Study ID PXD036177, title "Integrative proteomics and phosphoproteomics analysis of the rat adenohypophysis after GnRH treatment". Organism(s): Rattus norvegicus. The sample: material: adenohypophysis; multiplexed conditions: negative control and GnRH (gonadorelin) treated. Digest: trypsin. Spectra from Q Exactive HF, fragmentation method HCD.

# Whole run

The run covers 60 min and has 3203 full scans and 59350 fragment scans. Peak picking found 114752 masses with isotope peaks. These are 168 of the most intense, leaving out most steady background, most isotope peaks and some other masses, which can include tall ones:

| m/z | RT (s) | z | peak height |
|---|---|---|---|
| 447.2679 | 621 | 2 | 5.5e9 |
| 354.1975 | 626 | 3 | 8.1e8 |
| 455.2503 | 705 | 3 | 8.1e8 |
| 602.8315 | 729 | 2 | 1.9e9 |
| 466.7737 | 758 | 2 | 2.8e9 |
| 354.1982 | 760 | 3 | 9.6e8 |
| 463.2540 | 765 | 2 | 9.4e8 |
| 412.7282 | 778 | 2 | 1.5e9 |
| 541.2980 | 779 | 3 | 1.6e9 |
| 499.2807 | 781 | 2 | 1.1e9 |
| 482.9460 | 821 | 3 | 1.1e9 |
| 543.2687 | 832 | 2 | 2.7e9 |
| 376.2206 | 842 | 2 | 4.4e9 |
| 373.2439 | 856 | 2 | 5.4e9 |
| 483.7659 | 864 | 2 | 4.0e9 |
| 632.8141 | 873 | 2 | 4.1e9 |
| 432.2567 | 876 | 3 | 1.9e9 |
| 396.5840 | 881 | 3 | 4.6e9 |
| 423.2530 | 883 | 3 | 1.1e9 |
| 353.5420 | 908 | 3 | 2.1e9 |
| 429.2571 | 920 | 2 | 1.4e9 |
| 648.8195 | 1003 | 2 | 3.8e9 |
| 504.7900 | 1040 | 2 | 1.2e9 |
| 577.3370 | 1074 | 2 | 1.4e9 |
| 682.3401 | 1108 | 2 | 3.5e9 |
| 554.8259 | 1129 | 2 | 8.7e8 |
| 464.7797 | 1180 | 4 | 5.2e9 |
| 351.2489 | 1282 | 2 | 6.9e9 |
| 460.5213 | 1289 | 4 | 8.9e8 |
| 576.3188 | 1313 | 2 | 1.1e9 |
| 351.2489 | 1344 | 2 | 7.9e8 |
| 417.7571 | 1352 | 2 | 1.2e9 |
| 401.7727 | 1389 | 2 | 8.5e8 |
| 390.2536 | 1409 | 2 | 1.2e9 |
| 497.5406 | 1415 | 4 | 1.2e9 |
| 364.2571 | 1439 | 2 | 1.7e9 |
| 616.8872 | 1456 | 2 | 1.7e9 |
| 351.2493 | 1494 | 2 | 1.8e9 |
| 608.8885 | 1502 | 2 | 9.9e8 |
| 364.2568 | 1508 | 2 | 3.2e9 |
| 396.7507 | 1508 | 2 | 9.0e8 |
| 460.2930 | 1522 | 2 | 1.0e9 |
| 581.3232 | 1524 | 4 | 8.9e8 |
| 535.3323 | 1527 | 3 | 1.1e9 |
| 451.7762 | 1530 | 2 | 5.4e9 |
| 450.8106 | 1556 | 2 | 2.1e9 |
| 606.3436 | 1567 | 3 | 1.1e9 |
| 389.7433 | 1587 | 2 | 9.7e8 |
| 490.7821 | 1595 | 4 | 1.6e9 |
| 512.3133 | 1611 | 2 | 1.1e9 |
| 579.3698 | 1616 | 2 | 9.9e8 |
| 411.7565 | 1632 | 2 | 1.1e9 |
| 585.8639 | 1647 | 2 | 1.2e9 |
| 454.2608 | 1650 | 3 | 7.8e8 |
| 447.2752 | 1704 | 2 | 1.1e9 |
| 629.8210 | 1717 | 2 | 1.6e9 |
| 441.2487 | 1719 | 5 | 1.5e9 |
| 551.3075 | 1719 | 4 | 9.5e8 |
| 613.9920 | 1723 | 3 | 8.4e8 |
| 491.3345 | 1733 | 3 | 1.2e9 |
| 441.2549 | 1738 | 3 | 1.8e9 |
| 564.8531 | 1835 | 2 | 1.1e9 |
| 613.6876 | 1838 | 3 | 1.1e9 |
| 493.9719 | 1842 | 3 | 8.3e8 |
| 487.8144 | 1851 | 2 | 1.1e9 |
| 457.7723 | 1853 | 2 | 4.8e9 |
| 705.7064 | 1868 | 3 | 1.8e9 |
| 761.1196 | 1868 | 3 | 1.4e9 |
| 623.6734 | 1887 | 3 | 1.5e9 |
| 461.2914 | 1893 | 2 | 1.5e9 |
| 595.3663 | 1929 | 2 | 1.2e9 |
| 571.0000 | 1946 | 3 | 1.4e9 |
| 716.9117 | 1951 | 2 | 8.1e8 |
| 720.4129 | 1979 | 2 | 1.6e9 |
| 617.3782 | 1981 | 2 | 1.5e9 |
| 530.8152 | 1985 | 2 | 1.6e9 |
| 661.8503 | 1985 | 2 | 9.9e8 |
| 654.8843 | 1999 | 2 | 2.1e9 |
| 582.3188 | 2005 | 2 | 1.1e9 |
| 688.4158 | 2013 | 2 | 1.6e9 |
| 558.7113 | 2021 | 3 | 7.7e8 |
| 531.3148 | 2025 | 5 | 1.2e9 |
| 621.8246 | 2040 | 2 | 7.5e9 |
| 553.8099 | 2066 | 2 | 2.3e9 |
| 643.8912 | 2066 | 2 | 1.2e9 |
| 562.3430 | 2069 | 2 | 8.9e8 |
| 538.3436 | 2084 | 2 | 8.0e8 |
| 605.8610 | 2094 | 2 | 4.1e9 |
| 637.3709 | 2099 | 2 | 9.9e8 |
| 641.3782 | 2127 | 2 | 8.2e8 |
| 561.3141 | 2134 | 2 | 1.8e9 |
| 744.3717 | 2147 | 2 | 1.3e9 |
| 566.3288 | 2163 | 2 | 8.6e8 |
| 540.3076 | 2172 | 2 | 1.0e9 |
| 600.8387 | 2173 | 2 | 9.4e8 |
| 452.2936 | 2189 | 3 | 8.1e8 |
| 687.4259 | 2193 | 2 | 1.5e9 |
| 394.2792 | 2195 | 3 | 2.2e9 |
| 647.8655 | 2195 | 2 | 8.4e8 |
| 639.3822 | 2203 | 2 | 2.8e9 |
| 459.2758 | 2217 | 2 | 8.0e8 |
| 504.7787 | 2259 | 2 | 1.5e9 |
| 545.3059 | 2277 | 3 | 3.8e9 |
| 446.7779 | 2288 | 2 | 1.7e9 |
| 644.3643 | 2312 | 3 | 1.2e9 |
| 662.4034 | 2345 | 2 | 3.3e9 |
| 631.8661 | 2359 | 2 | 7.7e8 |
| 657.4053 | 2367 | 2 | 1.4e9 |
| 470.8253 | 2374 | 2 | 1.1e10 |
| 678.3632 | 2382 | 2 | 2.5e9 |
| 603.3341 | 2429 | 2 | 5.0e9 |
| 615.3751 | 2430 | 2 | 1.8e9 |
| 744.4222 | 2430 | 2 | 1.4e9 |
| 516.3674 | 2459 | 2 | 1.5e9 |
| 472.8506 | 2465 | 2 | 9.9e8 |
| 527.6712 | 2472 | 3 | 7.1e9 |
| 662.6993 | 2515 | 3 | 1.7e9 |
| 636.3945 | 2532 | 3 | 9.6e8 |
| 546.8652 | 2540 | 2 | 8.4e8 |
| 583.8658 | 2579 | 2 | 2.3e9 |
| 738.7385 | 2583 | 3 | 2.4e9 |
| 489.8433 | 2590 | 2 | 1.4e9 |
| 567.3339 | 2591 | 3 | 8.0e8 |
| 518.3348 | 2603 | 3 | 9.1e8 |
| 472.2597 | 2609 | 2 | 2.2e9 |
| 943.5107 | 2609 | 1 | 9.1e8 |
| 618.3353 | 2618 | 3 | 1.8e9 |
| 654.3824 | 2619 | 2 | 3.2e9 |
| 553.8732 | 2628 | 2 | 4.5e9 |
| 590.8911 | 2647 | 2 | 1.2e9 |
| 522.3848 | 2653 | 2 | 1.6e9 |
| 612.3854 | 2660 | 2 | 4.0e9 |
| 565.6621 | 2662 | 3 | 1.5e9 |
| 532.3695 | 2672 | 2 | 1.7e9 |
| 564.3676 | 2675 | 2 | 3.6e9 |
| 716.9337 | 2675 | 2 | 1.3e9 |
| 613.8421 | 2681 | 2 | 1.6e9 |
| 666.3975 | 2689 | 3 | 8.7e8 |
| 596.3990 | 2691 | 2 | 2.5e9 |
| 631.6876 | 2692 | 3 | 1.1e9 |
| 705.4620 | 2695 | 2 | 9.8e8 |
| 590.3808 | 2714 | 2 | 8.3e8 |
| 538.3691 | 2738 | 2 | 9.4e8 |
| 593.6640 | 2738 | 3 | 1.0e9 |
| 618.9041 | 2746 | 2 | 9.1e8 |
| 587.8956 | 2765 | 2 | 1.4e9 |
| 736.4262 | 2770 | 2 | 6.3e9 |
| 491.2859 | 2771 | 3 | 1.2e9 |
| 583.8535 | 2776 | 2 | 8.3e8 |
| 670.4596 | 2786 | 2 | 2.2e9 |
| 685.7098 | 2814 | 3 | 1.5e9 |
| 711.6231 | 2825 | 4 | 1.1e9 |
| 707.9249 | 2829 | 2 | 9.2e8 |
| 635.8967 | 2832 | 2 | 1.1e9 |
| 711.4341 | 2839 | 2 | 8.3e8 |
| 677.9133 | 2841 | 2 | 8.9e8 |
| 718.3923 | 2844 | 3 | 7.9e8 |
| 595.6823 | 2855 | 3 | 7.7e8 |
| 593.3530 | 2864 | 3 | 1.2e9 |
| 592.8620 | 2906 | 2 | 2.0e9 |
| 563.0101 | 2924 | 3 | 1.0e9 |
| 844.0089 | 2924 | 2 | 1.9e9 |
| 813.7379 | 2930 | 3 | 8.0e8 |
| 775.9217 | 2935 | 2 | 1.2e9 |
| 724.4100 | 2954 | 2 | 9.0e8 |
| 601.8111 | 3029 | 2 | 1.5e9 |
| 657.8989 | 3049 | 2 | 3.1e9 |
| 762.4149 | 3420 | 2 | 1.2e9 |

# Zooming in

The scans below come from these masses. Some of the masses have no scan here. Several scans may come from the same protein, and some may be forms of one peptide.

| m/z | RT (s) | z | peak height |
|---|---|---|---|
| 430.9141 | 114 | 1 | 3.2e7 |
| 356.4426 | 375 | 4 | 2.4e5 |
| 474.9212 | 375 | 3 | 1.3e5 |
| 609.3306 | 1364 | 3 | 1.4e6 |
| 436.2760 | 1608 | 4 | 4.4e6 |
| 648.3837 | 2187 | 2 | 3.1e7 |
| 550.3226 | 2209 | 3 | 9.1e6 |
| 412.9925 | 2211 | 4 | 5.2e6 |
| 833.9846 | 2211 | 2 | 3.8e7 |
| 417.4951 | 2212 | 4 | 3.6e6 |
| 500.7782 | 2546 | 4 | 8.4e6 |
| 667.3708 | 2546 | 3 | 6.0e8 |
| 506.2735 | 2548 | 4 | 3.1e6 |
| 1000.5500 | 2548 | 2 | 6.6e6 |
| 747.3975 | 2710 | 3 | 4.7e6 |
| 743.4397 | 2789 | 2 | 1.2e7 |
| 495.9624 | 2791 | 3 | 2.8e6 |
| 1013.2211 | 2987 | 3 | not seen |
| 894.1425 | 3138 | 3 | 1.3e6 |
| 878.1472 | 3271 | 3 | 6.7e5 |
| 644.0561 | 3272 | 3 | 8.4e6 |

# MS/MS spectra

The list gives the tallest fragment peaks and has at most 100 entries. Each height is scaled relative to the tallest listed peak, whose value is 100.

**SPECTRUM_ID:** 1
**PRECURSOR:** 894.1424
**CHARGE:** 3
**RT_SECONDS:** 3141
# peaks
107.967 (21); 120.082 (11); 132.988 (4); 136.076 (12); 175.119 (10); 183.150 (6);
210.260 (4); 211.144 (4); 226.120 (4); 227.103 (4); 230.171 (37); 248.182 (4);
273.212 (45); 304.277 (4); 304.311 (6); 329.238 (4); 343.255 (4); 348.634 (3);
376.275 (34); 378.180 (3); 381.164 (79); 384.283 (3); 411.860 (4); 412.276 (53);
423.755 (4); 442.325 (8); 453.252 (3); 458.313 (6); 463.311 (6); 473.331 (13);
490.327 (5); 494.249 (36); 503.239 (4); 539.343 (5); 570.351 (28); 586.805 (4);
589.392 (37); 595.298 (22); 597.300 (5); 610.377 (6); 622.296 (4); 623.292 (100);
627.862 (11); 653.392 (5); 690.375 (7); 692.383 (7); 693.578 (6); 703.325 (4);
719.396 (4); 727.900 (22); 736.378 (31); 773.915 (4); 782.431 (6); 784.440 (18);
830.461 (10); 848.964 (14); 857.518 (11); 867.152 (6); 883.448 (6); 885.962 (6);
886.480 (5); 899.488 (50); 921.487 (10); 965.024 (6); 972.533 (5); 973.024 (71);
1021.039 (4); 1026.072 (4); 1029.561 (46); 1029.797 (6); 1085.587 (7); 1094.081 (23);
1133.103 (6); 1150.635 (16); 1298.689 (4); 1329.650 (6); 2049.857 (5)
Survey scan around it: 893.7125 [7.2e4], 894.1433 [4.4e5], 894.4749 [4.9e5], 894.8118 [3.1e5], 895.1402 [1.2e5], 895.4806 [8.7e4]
Assignment: [TMT6plex]-C[Trioxidation]LELFTELAEDK[TMT6plex]ENYK[TMT6plex] (90%)
From: Heat shock protein HSP 90-alpha (Hsp90aa1, P82995)
What each peak is:
b3: 623.292
b1: 381.164
y12²⁺: 973.024
y11²⁺: 899.488
y13²⁺: 1029.561
intact tag: 230.171
b2: 494.249
y1: 376.275
b4: 736.378
y5²⁺: 570.351
y14²⁺: 1094.081
y8²⁺: 727.900
a3: 595.298
y9²⁺: 784.440
y15²⁺: 1150.635
y10²⁺: 848.964
imm. Y: 136.076
y6²⁺: 627.862
imm. F: 120.082
y7²⁺: 692.383
y14-NH3²⁺: 1085.587
b5: 883.448
y4: 782.431
y3: 653.392
y2: 539.343
y13-NH3²⁺: 1021.039
y8-NH3²⁺: 719.396

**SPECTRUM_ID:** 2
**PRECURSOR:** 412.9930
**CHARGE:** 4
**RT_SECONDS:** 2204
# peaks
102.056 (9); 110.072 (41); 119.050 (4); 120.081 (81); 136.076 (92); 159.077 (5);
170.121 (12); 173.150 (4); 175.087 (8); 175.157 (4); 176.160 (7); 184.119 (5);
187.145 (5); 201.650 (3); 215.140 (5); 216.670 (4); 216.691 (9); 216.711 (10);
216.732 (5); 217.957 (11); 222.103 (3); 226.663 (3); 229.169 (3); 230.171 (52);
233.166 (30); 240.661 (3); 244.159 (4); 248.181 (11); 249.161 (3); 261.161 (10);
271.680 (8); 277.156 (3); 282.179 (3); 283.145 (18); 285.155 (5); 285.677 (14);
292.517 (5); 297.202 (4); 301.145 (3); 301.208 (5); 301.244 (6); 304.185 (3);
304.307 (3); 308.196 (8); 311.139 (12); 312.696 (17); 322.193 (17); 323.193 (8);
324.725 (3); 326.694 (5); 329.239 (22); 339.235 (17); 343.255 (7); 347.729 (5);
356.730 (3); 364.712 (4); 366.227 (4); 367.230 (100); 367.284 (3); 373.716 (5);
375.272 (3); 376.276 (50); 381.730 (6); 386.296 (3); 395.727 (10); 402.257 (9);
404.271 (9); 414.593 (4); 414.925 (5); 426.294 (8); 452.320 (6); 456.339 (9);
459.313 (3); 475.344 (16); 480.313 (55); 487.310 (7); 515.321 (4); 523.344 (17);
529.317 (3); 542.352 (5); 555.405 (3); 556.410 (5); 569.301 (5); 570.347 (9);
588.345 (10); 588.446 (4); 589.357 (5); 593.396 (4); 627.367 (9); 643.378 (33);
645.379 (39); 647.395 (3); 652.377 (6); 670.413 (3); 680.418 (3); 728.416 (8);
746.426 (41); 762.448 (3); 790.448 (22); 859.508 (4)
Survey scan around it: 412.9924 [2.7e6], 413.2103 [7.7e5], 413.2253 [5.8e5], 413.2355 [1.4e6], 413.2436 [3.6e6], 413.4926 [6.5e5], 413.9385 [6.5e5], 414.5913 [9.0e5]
Assignment: [TMT6plex]-HIYFITGET[Dehydrated]K[TMT6plex] (55%); else [TMT6plex]-HIYFITGE[Dehydrated]TK[TMT6plex] (35%)
The doubt is over which residue is modified.
From: Heat shock protein HSP 90-alpha (Hsp90aa1, P82995)
What each peak is (best match):
b1: 367.230
imm. Y: 136.076
imm. F: 120.081
b2: 480.313
intact tag: 230.171
y1: 376.276
imm. H: 110.072
y5: 746.426
y4: 645.379
b3: 643.378
FI-CO internal: 233.166
b4: 790.448
YF-CO internal: 283.145
b3²⁺: 322.193
a1: 339.235
y3-H2O²⁺: 285.677
YF internal: 311.139
FI internal: 261.161
b4²⁺: 395.727
imm. E: 102.056
y4-H2O: 627.367
y3-H2O: 570.347
y5-H2O: 728.416
y4²⁺: 323.193
a2: 452.320
b1²⁺: 184.119
TG internal: 159.077
IT internal: 215.140
IT-CO internal: 187.145
y5²⁺: 373.716
y5-H2O²⁺: 364.712
y6: 859.508
b2²⁺: 240.661
IY internal: 277.156
a4: 762.448
y2: 459.313
IY-CO internal: 249.161

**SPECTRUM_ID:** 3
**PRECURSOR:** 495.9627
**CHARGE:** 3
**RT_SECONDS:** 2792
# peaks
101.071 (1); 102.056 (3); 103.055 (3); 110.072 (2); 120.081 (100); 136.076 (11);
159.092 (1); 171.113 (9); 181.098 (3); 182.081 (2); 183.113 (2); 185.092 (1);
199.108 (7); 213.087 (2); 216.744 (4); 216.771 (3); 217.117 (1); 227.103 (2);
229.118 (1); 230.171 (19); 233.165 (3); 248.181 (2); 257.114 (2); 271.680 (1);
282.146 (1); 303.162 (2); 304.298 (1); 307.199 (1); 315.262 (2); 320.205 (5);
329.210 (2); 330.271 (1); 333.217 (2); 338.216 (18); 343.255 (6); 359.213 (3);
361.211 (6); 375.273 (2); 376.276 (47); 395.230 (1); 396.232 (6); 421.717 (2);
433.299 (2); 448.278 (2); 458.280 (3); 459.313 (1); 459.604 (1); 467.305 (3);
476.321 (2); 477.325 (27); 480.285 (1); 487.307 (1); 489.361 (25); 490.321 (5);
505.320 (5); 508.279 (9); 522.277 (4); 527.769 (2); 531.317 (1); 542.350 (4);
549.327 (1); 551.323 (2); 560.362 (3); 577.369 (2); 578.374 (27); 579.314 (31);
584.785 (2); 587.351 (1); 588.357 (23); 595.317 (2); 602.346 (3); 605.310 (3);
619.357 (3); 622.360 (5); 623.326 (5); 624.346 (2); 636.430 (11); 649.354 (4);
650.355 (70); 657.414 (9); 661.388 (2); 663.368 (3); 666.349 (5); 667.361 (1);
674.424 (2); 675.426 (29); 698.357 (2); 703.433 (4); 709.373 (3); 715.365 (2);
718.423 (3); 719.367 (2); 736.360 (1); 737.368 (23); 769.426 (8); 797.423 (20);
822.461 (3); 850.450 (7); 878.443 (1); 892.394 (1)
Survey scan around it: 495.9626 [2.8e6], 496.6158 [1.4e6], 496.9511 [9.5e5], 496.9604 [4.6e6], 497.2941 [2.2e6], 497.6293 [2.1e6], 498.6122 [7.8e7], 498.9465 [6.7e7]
Assignment: [TMT6plex]-EYTNIFLK[TMT6plex] (99%)
From: Coagulation factor IX (F9, P16296)
What each peak is:
imm. F: 120.081
y1: 376.276
y2: 489.361
b4: 737.368
intact tag: 230.171
imm. Y: 136.076
y3: 636.430
b5: 850.450
b3: 623.326
b2: 522.277
b1: 359.213
b3-H2O: 605.310
a4: 709.373
a5: 822.461
imm. E: 102.056

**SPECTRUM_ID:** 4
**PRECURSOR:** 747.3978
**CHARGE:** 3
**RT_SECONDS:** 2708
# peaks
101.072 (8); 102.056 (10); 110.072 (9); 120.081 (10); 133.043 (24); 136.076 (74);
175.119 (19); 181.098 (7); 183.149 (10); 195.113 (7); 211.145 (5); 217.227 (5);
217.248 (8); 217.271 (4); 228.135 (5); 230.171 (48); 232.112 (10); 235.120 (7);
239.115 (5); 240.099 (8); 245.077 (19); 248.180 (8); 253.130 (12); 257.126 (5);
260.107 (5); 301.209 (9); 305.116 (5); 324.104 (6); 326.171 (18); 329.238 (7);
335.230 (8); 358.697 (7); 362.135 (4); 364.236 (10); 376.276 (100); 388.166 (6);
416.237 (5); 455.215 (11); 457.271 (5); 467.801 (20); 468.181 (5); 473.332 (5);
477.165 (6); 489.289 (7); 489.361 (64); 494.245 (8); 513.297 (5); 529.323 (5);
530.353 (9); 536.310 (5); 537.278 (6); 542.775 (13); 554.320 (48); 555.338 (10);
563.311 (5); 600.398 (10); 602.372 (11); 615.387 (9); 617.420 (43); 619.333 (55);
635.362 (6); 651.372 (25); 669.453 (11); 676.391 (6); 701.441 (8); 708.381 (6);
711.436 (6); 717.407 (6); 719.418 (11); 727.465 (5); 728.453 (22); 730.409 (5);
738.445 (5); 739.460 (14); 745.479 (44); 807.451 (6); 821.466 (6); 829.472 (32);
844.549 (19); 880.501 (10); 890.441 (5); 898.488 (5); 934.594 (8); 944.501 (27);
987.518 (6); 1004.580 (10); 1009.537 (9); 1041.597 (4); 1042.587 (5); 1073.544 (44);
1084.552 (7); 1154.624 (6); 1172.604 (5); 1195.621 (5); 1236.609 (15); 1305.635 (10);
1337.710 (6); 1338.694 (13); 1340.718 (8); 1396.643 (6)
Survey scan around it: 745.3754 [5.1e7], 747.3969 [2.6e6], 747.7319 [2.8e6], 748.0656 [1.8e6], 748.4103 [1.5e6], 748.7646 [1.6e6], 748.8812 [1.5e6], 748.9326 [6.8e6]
Assignment: [TMT6plex]-M[Oxidation]IEPIDEYC[Carbamidomethyl]VQQLK[TMT6plex] (99%)
From: Heat shock protein HSP 90-alpha (Hsp90aa1, P82995)
What each peak is:
y1: 376.276
imm. Y: 136.076
y2: 489.361
b3: 619.333
intact tag: 230.171
y4: 745.479
b7: 1073.544
y3: 617.420
b5: 829.472
b6: 944.501
imm. C(cam): 133.043
y4-NH3: 728.453
y5: 844.549
DE internal: 245.077
PID internal: 326.171
b8: 1236.609
EPID internal: 455.215
C[Carbamidomethyl]V-CO internal: 232.112
imm. E: 102.056
y3-NH3: 600.398
b6-CH4SO: 880.501
b3-CH4SO: 555.338
y6: 1004.580
PI-CO internal: 183.149
b7-CH4SO: 1009.537
imm. Q: 101.072
b9: 1396.643
C[Carbamidomethyl]VQ internal: 388.166
YC[Carbamidomethyl] internal: 324.104
QQ internal: 257.126
PI internal: 211.145
y4-H2O: 727.465
VQ internal: 228.135
b8-CH4SO: 1172.604
C[Carbamidomethyl]V internal: 260.107

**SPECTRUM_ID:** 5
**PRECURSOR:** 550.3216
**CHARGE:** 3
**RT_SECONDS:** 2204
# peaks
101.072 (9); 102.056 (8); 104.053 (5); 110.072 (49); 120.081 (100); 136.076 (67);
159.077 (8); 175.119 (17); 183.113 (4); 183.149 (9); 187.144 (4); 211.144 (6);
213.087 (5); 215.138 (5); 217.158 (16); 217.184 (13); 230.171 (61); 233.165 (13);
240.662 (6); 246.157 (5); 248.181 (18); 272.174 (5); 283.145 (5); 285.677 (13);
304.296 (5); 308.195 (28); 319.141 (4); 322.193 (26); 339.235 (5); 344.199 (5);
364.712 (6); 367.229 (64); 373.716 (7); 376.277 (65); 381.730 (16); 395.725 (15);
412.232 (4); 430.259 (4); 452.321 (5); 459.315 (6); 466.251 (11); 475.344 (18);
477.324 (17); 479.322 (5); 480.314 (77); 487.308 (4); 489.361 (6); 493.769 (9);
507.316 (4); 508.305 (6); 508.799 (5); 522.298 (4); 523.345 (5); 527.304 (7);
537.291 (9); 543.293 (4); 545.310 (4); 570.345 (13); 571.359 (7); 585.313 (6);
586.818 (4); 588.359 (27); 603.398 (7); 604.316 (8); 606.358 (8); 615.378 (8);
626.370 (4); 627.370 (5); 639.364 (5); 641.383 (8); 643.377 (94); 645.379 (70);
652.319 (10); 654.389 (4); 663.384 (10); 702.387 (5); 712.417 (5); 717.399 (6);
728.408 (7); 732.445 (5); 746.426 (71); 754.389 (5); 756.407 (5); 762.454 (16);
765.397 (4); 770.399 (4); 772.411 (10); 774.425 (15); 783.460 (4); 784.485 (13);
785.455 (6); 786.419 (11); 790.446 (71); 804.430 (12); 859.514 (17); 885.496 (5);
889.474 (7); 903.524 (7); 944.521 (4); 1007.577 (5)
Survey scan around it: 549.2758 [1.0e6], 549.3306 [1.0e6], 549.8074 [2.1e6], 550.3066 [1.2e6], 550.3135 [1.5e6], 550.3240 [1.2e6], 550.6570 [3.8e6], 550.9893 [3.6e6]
Assignment: [TMT6plex]-HIYFITGE[Dehydrated]TK[TMT6plex] (75%)
From: Heat shock protein HSP 90-alpha (Hsp90aa1, P82995), if the peptide is right
What each peak is:
imm. F: 120.081
b3: 643.377
b2: 480.314
b4: 790.446
y5: 746.426
y4: 645.379
imm. Y: 136.076
y1: 376.277
b1: 367.229
intact tag: 230.171
imm. H: 110.072
y3: 588.359
b3²⁺: 322.193
y2: 477.324
y6: 859.514
a4: 762.454
b4²⁺: 395.725
y3-H2O: 570.345
y3-H2O²⁺: 285.677
TG internal: 159.077
a3: 615.378
y5²⁺: 373.716
b5: 903.524
y5-H2O²⁺: 364.712
y2-H2O: 459.315
b2²⁺: 240.662
a2: 452.321
a1: 339.235
E[Dehydrated]T internal: 213.087
y4-H2O: 627.370
IT internal: 215.138
y6²⁺: 430.259
b7-H2O²⁺: 522.298
IT-CO internal: 187.144
b8²⁺: 586.818

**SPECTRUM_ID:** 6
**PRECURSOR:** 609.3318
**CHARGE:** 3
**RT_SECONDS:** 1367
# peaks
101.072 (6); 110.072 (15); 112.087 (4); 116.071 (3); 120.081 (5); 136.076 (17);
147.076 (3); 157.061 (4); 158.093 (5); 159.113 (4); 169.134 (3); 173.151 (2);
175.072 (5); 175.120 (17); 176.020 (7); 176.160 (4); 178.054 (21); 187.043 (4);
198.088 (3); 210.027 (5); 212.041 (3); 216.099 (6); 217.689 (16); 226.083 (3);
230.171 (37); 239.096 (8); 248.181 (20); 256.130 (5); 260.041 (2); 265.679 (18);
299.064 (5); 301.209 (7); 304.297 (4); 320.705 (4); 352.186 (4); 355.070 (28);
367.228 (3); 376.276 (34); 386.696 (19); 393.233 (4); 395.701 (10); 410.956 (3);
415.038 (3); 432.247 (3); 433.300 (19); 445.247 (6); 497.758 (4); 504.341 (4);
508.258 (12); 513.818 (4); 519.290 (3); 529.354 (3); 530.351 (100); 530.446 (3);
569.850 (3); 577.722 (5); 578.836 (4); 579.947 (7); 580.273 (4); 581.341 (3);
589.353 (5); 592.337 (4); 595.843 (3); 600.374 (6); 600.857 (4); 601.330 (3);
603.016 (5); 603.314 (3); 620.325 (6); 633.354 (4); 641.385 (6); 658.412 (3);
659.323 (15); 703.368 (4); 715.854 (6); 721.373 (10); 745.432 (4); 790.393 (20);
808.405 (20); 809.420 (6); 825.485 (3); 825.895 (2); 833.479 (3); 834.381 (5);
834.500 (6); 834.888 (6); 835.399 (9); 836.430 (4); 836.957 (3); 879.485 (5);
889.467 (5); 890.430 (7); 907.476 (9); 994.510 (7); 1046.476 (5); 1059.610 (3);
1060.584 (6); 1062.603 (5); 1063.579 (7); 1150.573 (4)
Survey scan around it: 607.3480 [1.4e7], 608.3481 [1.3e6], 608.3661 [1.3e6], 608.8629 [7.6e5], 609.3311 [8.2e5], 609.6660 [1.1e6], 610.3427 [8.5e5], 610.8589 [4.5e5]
Assignment: [TMT6plex]-AMSTTSVSSSQPGK[TMT6plex] (99%)
From: Drebrin-like protein (Dbnl, Q9JHL4)
What each peak is:
y3: 530.351
intact tag: 230.171
y1: 376.276
b6: 808.405
b6-H2O: 790.393
y2: 433.300
y3²⁺: 265.679
b5: 721.373
b7: 907.476
b1: 301.209
b8: 994.510
b4: 620.325
imm. Q: 101.072
y4-NH3: 641.385
b7-H2O: 889.467
a7: 879.485
y5: 745.432
a4: 592.337
b5-H2O: 703.368
b10-H2O: 1150.573
b3: 519.290
precursor-H2O³⁺: 603.314
y4: 658.412
b2: 432.247

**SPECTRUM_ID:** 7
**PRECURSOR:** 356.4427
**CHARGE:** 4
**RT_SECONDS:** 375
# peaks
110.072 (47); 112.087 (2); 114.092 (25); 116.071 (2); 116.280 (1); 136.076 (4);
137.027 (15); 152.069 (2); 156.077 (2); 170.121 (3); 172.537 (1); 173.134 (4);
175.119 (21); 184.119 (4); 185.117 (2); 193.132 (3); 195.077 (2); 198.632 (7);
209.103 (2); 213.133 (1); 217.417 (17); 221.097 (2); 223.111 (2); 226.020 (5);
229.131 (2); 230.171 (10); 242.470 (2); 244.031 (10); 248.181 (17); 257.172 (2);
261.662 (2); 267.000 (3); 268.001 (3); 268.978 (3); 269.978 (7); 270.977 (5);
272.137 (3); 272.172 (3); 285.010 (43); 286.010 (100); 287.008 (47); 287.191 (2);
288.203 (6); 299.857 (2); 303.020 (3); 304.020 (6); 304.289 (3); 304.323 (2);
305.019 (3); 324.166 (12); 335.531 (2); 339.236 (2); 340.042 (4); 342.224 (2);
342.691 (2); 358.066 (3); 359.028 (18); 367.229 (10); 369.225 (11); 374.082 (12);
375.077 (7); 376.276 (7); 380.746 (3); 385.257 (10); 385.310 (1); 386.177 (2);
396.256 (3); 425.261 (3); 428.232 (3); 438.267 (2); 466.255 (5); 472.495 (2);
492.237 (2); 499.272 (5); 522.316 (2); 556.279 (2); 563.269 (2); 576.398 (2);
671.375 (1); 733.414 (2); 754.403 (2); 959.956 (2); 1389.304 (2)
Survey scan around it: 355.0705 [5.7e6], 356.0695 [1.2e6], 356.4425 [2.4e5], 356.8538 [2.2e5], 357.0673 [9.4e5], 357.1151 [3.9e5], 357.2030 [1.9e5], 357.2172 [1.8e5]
Assignment: [TMT6plex]-HASTGAM[Oxidation]HPLR (99%)
From: Voltage-gated inwardly rectifying potassium channel KCNH2 (Kcnh2, O08962)
What each peak is:
imm. H: 110.072
y1: 175.119
intact tag: 230.171
y3: 385.257
b1: 367.229
y2: 288.203
b1²⁺: 184.119
y3²⁺: 193.132
y4: 522.316
b6: 754.403
b2: 438.267
imm. R-NH3: 112.087
y7-CH4SO: 733.414
a1: 339.236
y4²⁺: 261.662

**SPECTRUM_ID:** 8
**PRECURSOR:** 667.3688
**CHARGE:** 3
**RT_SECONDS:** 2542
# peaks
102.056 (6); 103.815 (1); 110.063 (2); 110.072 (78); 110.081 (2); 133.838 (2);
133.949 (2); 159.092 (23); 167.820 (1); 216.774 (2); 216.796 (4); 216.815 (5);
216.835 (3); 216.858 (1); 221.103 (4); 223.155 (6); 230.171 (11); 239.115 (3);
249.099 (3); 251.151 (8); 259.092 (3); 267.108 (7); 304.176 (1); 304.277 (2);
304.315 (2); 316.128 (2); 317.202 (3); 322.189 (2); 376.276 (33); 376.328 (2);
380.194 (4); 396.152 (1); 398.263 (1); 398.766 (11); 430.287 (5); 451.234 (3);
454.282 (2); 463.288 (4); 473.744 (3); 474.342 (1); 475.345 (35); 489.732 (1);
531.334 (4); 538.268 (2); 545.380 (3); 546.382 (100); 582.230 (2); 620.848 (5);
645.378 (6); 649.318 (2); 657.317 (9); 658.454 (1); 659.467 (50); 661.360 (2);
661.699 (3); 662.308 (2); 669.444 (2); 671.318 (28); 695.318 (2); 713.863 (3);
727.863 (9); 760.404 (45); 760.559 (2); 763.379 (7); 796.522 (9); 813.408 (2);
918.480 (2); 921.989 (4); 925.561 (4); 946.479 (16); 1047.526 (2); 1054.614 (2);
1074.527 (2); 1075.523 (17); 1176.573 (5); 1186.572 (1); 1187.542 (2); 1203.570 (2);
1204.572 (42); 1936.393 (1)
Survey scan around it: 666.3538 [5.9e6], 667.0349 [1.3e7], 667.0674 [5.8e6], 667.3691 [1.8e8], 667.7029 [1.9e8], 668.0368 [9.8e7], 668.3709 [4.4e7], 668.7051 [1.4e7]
Assignment: [TMT6plex]-SLTNDWEEHLAVK[TMT6plex] (99%)
From: Heat shock protein HSP 90-alpha (Hsp90aa1, P82995)
What each peak is:
y3: 546.382
imm. H: 110.072
y4: 659.467
b5: 760.404
b8: 1204.572
y2: 475.345
y1: 376.276
b9²⁺: 671.318
imm. W: 159.092
b7: 1075.523
b6: 946.479
intact tag: 230.171
y5²⁺: 398.766
b10²⁺: 727.863
y5: 796.522
HL internal: 251.151
EH internal: 267.108
b11²⁺: 763.379
imm. E: 102.056
HL-CO internal: 223.155
b4: 645.378
y8²⁺: 620.848
b2: 430.287
a8: 1176.573
y6²⁺: 463.288
b3: 531.334
EHL internal: 380.194
y6: 925.561
b1: 317.202
EH-H2O internal: 249.099
EH-CO internal: 239.115
EHLA internal: 451.234
EE internal: 259.092
precursor-NH3³⁺: 661.699
HLA internal: 322.189
a7: 1047.526
WEEH internal: 582.230
y7: 1054.614
b9-H2O²⁺: 662.308
WE internal: 316.128
y6-H2O²⁺: 454.282
precursor-H2O³⁺: 661.360
b8-NH3: 1187.542
EEH internal: 396.152

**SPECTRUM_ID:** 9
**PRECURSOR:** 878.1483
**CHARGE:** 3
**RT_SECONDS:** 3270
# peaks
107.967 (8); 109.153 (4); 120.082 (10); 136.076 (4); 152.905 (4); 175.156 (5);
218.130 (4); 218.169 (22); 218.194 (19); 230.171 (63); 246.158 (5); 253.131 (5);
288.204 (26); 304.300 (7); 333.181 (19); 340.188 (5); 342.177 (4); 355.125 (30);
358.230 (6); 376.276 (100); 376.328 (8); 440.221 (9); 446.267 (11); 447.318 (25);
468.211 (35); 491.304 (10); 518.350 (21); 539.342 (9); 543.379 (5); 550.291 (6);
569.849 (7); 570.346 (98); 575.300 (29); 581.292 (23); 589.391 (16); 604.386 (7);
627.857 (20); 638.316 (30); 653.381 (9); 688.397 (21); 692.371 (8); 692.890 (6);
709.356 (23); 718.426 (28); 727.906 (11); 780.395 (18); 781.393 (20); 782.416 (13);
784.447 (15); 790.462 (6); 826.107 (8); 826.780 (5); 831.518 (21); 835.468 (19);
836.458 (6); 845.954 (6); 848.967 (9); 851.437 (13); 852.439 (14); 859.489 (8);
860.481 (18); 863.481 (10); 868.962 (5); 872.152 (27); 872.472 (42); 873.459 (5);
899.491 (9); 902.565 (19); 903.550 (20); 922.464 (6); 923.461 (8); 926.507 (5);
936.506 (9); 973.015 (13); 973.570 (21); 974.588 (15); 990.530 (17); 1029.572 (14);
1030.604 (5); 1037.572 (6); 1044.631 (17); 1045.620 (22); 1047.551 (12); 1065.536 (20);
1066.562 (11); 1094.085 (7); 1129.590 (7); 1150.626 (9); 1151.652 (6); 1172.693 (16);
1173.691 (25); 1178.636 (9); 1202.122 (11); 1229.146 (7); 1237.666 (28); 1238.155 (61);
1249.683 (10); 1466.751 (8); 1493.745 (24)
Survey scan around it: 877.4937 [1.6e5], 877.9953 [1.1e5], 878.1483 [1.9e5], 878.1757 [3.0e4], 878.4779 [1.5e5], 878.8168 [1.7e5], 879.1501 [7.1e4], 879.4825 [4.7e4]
Relative to scan 1, this peptide measures about 47.98 Da lighter. Shared peaks include scan 1's y8²⁺, y9²⁺, y10²⁺, y11²⁺, y12²⁺, y13²⁺, y14²⁺ and y15²⁺. Moved by the same mass: that scan's b1 to 333.181, b2 to 446.267, b3 to 575.300, b4 to 688.397, b5 to 835.468.
Assignment: [TMT6plex]-CLELFTELAEDK[TMT6plex]ENYK[TMT6plex] (99%)
From: Heat shock protein HSP 90-alpha (Hsp90aa1, P82995)
What each peak is:
y1: 376.276
y5²⁺: 570.346
intact tag: 230.171
precursor-NH3³⁺: 872.472
b3: 575.300
y6-NH3: 1237.666
precursor-H2O³⁺: 872.152
b11: 1493.745
b4: 688.397
b7: 1065.536
y6²⁺: 627.857
b5: 835.468
b1: 333.181
b13²⁺: 990.530
y9²⁺: 784.447
y13²⁺: 1029.572
y12²⁺: 973.015
y4: 782.416
b14²⁺: 1047.551
y8²⁺: 727.906
b2: 446.267
imm. F: 120.082
b9: 1249.683
b6: 936.506
b8: 1178.636
y3: 653.381
y11²⁺: 899.491
y2: 539.342
y10²⁺: 848.967
y15²⁺: 1150.626
y7²⁺: 692.371
y14²⁺: 1094.085
imm. Y: 136.076

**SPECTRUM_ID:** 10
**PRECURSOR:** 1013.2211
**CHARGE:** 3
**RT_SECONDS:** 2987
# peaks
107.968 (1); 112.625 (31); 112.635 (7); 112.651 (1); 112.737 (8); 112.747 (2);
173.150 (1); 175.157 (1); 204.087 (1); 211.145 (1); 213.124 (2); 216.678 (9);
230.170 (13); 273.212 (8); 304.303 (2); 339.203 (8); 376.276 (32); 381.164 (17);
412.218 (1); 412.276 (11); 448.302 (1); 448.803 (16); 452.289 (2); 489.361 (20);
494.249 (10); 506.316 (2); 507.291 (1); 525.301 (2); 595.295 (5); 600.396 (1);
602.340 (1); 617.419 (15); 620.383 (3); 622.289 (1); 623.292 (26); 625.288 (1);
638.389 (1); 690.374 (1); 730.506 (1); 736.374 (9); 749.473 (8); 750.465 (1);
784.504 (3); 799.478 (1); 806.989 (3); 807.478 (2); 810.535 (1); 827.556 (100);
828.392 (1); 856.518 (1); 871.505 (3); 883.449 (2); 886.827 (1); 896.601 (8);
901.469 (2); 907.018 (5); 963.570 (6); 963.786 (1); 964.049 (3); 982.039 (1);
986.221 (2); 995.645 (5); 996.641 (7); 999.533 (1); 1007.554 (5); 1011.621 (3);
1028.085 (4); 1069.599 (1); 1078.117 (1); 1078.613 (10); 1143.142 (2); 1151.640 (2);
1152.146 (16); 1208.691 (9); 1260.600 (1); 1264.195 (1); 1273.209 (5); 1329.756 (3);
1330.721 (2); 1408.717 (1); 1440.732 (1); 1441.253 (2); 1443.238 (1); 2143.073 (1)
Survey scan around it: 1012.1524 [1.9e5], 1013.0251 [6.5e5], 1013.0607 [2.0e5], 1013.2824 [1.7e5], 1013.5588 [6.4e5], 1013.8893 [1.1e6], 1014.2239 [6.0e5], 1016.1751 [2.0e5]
Assignment: [TMT6plex]-C[Trioxidation]LELFTELAEDK[TMT6plex]ENYK[TMT6plex]K[TMT6plex] (40%)
From: Heat shock protein HSP 90-alpha (Hsp90aa1, P82995), if the peptide is right
What each peak is:
y1: 376.276
b3: 623.292
b1: 381.164
y3²⁺: 448.803
intact tag: 230.170
b2: 494.249
b4: 736.374
y3: 896.601
a3: 595.295
precursor-NH3³⁺: 1007.554
b5: 883.449
y13²⁺: 1151.640
y13-NH3²⁺: 1143.142
y12-NH3²⁺: 1069.599
y15-NH3²⁺: 1264.195
y12²⁺: 1078.117

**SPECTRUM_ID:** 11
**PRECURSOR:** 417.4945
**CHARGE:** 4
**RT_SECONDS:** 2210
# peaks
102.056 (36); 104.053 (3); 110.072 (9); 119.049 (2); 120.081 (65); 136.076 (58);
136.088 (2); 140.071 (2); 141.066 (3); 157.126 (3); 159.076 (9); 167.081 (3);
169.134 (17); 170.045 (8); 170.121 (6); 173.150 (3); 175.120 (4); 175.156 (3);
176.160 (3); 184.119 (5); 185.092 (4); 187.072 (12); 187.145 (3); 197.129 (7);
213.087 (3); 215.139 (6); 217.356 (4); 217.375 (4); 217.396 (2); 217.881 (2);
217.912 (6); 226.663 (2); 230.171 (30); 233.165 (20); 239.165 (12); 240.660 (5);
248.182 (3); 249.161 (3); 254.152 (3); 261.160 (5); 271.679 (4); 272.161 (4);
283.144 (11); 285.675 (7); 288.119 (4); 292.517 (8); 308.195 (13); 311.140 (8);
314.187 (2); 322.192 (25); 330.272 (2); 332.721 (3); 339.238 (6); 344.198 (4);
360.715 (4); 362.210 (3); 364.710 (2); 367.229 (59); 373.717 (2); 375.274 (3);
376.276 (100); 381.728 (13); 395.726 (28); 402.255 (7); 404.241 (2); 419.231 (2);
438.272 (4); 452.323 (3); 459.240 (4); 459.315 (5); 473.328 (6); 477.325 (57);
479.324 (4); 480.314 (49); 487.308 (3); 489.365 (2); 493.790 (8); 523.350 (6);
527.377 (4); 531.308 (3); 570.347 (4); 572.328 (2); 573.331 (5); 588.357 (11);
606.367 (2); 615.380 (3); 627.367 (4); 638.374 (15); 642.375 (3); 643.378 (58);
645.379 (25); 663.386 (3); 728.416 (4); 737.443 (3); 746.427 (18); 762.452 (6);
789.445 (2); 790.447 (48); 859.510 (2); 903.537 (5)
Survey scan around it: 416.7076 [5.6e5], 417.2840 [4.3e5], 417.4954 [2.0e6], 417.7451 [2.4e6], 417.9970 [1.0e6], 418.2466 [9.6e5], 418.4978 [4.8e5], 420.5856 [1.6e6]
Assignment: [TMT6plex]-HIYFITGETK[TMT6plex] (99%)
From: Heat shock protein HSP 90-alpha (Hsp90aa1, P82995)
What each peak is:
y1: 376.276
imm. F: 120.081
b1: 367.229
b3: 643.378
imm. Y: 136.076
y2: 477.325
b2: 480.314
b4: 790.447
imm. E: 102.056
intact tag: 230.171
b4²⁺: 395.726
b3²⁺: 322.192
y4-H2O: 645.379
FI-CO internal: 233.165
y5-H2O: 746.427
y2²⁺: 239.165
GE internal: 187.072
YF-CO internal: 283.144
y3-H2O: 588.357
TG internal: 159.076
imm. H: 110.072
YF internal: 311.140
b6-H2O²⁺: 493.790
IT-H2O internal: 197.129
a4: 762.452
IT internal: 215.139
a1: 339.238
FI internal: 261.160
b5: 903.537
y2-H2O: 459.315
b2²⁺: 240.660
b1²⁺: 184.119
FIT-H2O internal: 344.198
TGE internal: 288.119
ITG internal: 272.161
IT-CO internal: 187.145
a2: 452.323
y4: 663.386
TG-H2O internal: 141.066
b7²⁺: 531.308
FIT internal: 362.210
a3: 615.380
ITG-H2O internal: 254.152
y5-H2O²⁺: 373.717
FITG internal: 419.231
y3: 606.367
y6-H2O: 859.510

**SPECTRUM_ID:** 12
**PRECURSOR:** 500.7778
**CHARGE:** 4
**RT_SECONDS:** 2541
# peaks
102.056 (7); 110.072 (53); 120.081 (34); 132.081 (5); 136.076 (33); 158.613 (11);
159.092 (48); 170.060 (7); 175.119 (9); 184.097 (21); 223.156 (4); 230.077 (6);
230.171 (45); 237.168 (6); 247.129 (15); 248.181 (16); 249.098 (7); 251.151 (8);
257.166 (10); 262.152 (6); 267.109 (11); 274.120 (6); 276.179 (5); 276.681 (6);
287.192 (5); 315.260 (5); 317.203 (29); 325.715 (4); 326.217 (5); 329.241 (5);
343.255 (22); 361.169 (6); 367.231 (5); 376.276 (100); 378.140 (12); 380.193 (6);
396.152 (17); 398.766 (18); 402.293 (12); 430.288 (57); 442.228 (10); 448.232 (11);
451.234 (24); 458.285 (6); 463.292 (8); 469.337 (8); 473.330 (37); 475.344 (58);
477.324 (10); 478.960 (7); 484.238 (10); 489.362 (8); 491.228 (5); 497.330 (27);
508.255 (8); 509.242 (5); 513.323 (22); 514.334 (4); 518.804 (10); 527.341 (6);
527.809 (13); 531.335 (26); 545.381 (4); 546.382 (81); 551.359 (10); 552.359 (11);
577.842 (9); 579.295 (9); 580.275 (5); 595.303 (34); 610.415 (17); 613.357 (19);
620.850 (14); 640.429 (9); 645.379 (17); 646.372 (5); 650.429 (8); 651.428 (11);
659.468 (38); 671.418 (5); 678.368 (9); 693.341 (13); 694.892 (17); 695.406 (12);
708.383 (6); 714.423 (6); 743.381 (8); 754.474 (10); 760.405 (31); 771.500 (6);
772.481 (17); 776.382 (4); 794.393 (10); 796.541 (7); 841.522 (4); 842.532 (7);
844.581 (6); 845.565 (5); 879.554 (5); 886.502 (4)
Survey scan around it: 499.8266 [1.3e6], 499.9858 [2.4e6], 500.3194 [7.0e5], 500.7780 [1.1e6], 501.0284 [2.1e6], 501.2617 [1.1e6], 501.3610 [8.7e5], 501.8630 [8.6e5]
The same neutral mass as scan 8, at another charge and at about the same time. Shared peaks include that scan's b5, y1, y2, y3, y4, y5²⁺, y6²⁺ and y8²⁺.
Assignment: [TMT6plex]-SLTNDWEEHLAVK[TMT6plex] (99%)
From: Heat shock protein HSP 90-alpha (Hsp90aa1, P82995)
What each peak is:
y1: 376.276
y3: 546.382
y2: 475.344
b2: 430.288
imm. H: 110.072
imm. W: 159.092
intact tag: 230.171
y4: 659.468
b5: 760.405
b1: 317.203
b3: 531.335
EHLA internal: 451.234
b3-H2O: 513.323
y5²⁺: 398.766
b4: 645.379
EEH internal: 396.152
y8²⁺: 620.850
y7²⁺: 527.809
a2: 402.293
EEH-H2O internal: 378.140
EH internal: 267.109
y7-H2O²⁺: 518.804
y9²⁺: 678.368
b5-NH3: 743.381
HL internal: 251.151
y6²⁺: 463.292
imm. E: 102.056
EH-H2O internal: 249.098
EHL internal: 380.193
ND internal: 230.077
HL-CO internal: 223.156
Probable co-eluting peptide: [TMT6plex]-DYANTLFIC[Carbamidomethyl]R/3 at m/z 501.26, with y1 175.119, y3 448.232, b3 579.295, y4 595.303, b4 693.341, y5 708.383, b5 794.393

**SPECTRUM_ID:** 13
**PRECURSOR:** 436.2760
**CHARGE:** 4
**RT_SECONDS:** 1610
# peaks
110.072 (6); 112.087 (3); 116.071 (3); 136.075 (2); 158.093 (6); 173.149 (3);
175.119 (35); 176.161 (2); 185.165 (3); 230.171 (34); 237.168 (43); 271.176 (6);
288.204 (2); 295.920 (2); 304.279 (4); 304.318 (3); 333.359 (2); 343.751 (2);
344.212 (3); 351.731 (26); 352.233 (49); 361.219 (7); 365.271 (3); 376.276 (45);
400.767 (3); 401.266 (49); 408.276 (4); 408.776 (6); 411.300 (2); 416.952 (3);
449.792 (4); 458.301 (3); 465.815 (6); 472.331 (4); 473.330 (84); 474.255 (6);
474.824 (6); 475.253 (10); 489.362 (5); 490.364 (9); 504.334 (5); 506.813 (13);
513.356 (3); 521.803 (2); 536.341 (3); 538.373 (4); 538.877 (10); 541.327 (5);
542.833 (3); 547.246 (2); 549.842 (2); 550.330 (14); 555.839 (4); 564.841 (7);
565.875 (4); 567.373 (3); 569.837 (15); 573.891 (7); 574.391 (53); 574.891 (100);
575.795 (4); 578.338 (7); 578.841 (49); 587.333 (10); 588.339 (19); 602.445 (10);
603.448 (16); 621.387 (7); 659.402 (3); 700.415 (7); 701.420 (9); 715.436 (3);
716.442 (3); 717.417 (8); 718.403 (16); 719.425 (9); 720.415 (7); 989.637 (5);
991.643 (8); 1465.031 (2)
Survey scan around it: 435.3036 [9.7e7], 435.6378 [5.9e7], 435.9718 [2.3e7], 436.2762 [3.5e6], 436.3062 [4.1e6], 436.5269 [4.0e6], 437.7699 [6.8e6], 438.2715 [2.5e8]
Assignment: [TMT6plex]-VK[TMT6plex]DPNSGLPK[TMT6plex] (99%)
From: Drebrin-like protein (Dbnl, Q9JHL4)
What each peak is:
y2: 473.330
b7²⁺: 578.841
b3²⁺: 401.266
y1: 376.276
y2²⁺: 237.168
intact tag: 230.171
b7-H2O²⁺: 569.837
b6²⁺: 550.330
b5²⁺: 506.813
b6-H2O²⁺: 541.327
b4²⁺: 449.792
b2²⁺: 343.751

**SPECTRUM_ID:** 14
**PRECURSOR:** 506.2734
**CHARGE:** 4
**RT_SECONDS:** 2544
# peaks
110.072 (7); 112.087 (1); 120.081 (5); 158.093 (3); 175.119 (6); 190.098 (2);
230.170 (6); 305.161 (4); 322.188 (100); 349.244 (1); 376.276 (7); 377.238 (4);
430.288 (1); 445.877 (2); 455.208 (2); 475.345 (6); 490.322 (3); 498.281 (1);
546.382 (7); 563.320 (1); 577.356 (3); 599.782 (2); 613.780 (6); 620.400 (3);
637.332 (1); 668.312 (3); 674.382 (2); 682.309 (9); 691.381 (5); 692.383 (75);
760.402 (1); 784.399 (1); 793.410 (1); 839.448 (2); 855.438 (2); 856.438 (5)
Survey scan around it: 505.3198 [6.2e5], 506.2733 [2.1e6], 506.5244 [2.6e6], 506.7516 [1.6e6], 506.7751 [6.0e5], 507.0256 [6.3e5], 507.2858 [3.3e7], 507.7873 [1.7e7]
Assignment: [TMT6plex]-SLTNDWEEHLAVK[TMT6plex] with a sodium ion in place of a proton (+21.982 Da) (unlocalised) (40%)
From: Heat shock protein HSP 90-alpha (Hsp90aa1, P82995), if the peptide is right
What each peak is:
b9²⁺: 682.309
y1: 376.276
y3: 546.382
imm. H: 110.072
intact tag: 230.170
y2: 475.345
b5: 760.402
b2: 430.288

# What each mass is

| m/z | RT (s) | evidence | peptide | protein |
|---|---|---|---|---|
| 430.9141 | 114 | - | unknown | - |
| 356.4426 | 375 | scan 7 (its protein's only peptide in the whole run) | [TMT6plex]-HASTGAM[Oxidation]HPLR | Kcnh2 (rests on one peptide) |
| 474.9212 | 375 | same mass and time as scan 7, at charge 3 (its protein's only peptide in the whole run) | [TMT6plex]-HASTGAM[Oxidation]HPLR | Kcnh2 (rests on one peptide) |
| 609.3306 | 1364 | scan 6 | [TMT6plex]-AMSTTSVSSSQPGK[TMT6plex] | Dbnl |
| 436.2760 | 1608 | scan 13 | [TMT6plex]-VK[TMT6plex]DPNSGLPK[TMT6plex] | Dbnl |
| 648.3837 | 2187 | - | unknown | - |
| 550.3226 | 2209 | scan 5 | [TMT6plex]-HIYFITGE[Dehydrated]TK[TMT6plex] (uncertain) | Hsp90aa1, if the peptide is right |
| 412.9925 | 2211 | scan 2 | [TMT6plex]-HIYFITGET[Dehydrated]K[TMT6plex] (site uncertain) | Hsp90aa1 |
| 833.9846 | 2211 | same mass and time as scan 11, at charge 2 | [TMT6plex]-HIYFITGETK[TMT6plex] | Hsp90aa1 |
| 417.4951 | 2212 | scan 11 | [TMT6plex]-HIYFITGETK[TMT6plex] | Hsp90aa1 |
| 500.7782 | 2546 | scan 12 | [TMT6plex]-SLTNDWEEHLAVK[TMT6plex] | Hsp90aa1 |
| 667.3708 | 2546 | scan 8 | [TMT6plex]-SLTNDWEEHLAVK[TMT6plex] | Hsp90aa1 |
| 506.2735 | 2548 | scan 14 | [TMT6plex]-SLTNDWEEHLAVK[TMT6plex] plus a sodium ion in place of a proton (+21.982 Da), site not determined (only a guess) | Hsp90aa1, if the peptide is right |
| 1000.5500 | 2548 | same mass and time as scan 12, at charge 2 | [TMT6plex]-SLTNDWEEHLAVK[TMT6plex] | Hsp90aa1 |
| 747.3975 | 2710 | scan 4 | [TMT6plex]-M[Oxidation]IEPIDEYC[Carbamidomethyl]VQQLK[TMT6plex] | Hsp90aa1 |
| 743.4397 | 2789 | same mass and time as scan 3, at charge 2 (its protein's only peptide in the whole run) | [TMT6plex]-EYTNIFLK[TMT6plex] | F9 (rests on one peptide) |
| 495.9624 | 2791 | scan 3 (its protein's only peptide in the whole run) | [TMT6plex]-EYTNIFLK[TMT6plex] | F9 (rests on one peptide) |
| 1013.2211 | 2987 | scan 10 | [TMT6plex]-C[Trioxidation]LELFTELAEDK[TMT6plex]ENYK[TMT6plex]K[TMT6plex] (only a guess) | Hsp90aa1, if the peptide is right |
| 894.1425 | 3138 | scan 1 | [TMT6plex]-C[Trioxidation]LELFTELAEDK[TMT6plex]ENYK[TMT6plex] | Hsp90aa1 |
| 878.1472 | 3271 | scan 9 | [TMT6plex]-CLELFTELAEDK[TMT6plex]ENYK[TMT6plex] | Hsp90aa1 |
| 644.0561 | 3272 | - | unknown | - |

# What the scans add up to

- Scans 1, 2, 4, 8, 9, 11 and 12: 4 peptides of Heat shock protein HSP 90-alpha (Hsp90aa1, P82995). These scans cover residues 316-328, 421-436, 491-500 and 522-535 of its 733 residues. Scans 5, 10 and 14 may belong here too.
- Scans 6 and 13: 2 peptides of Drebrin-like protein (Dbnl, Q9JHL4). These scans cover residues 69-78 and 275-288 of its 436 residues.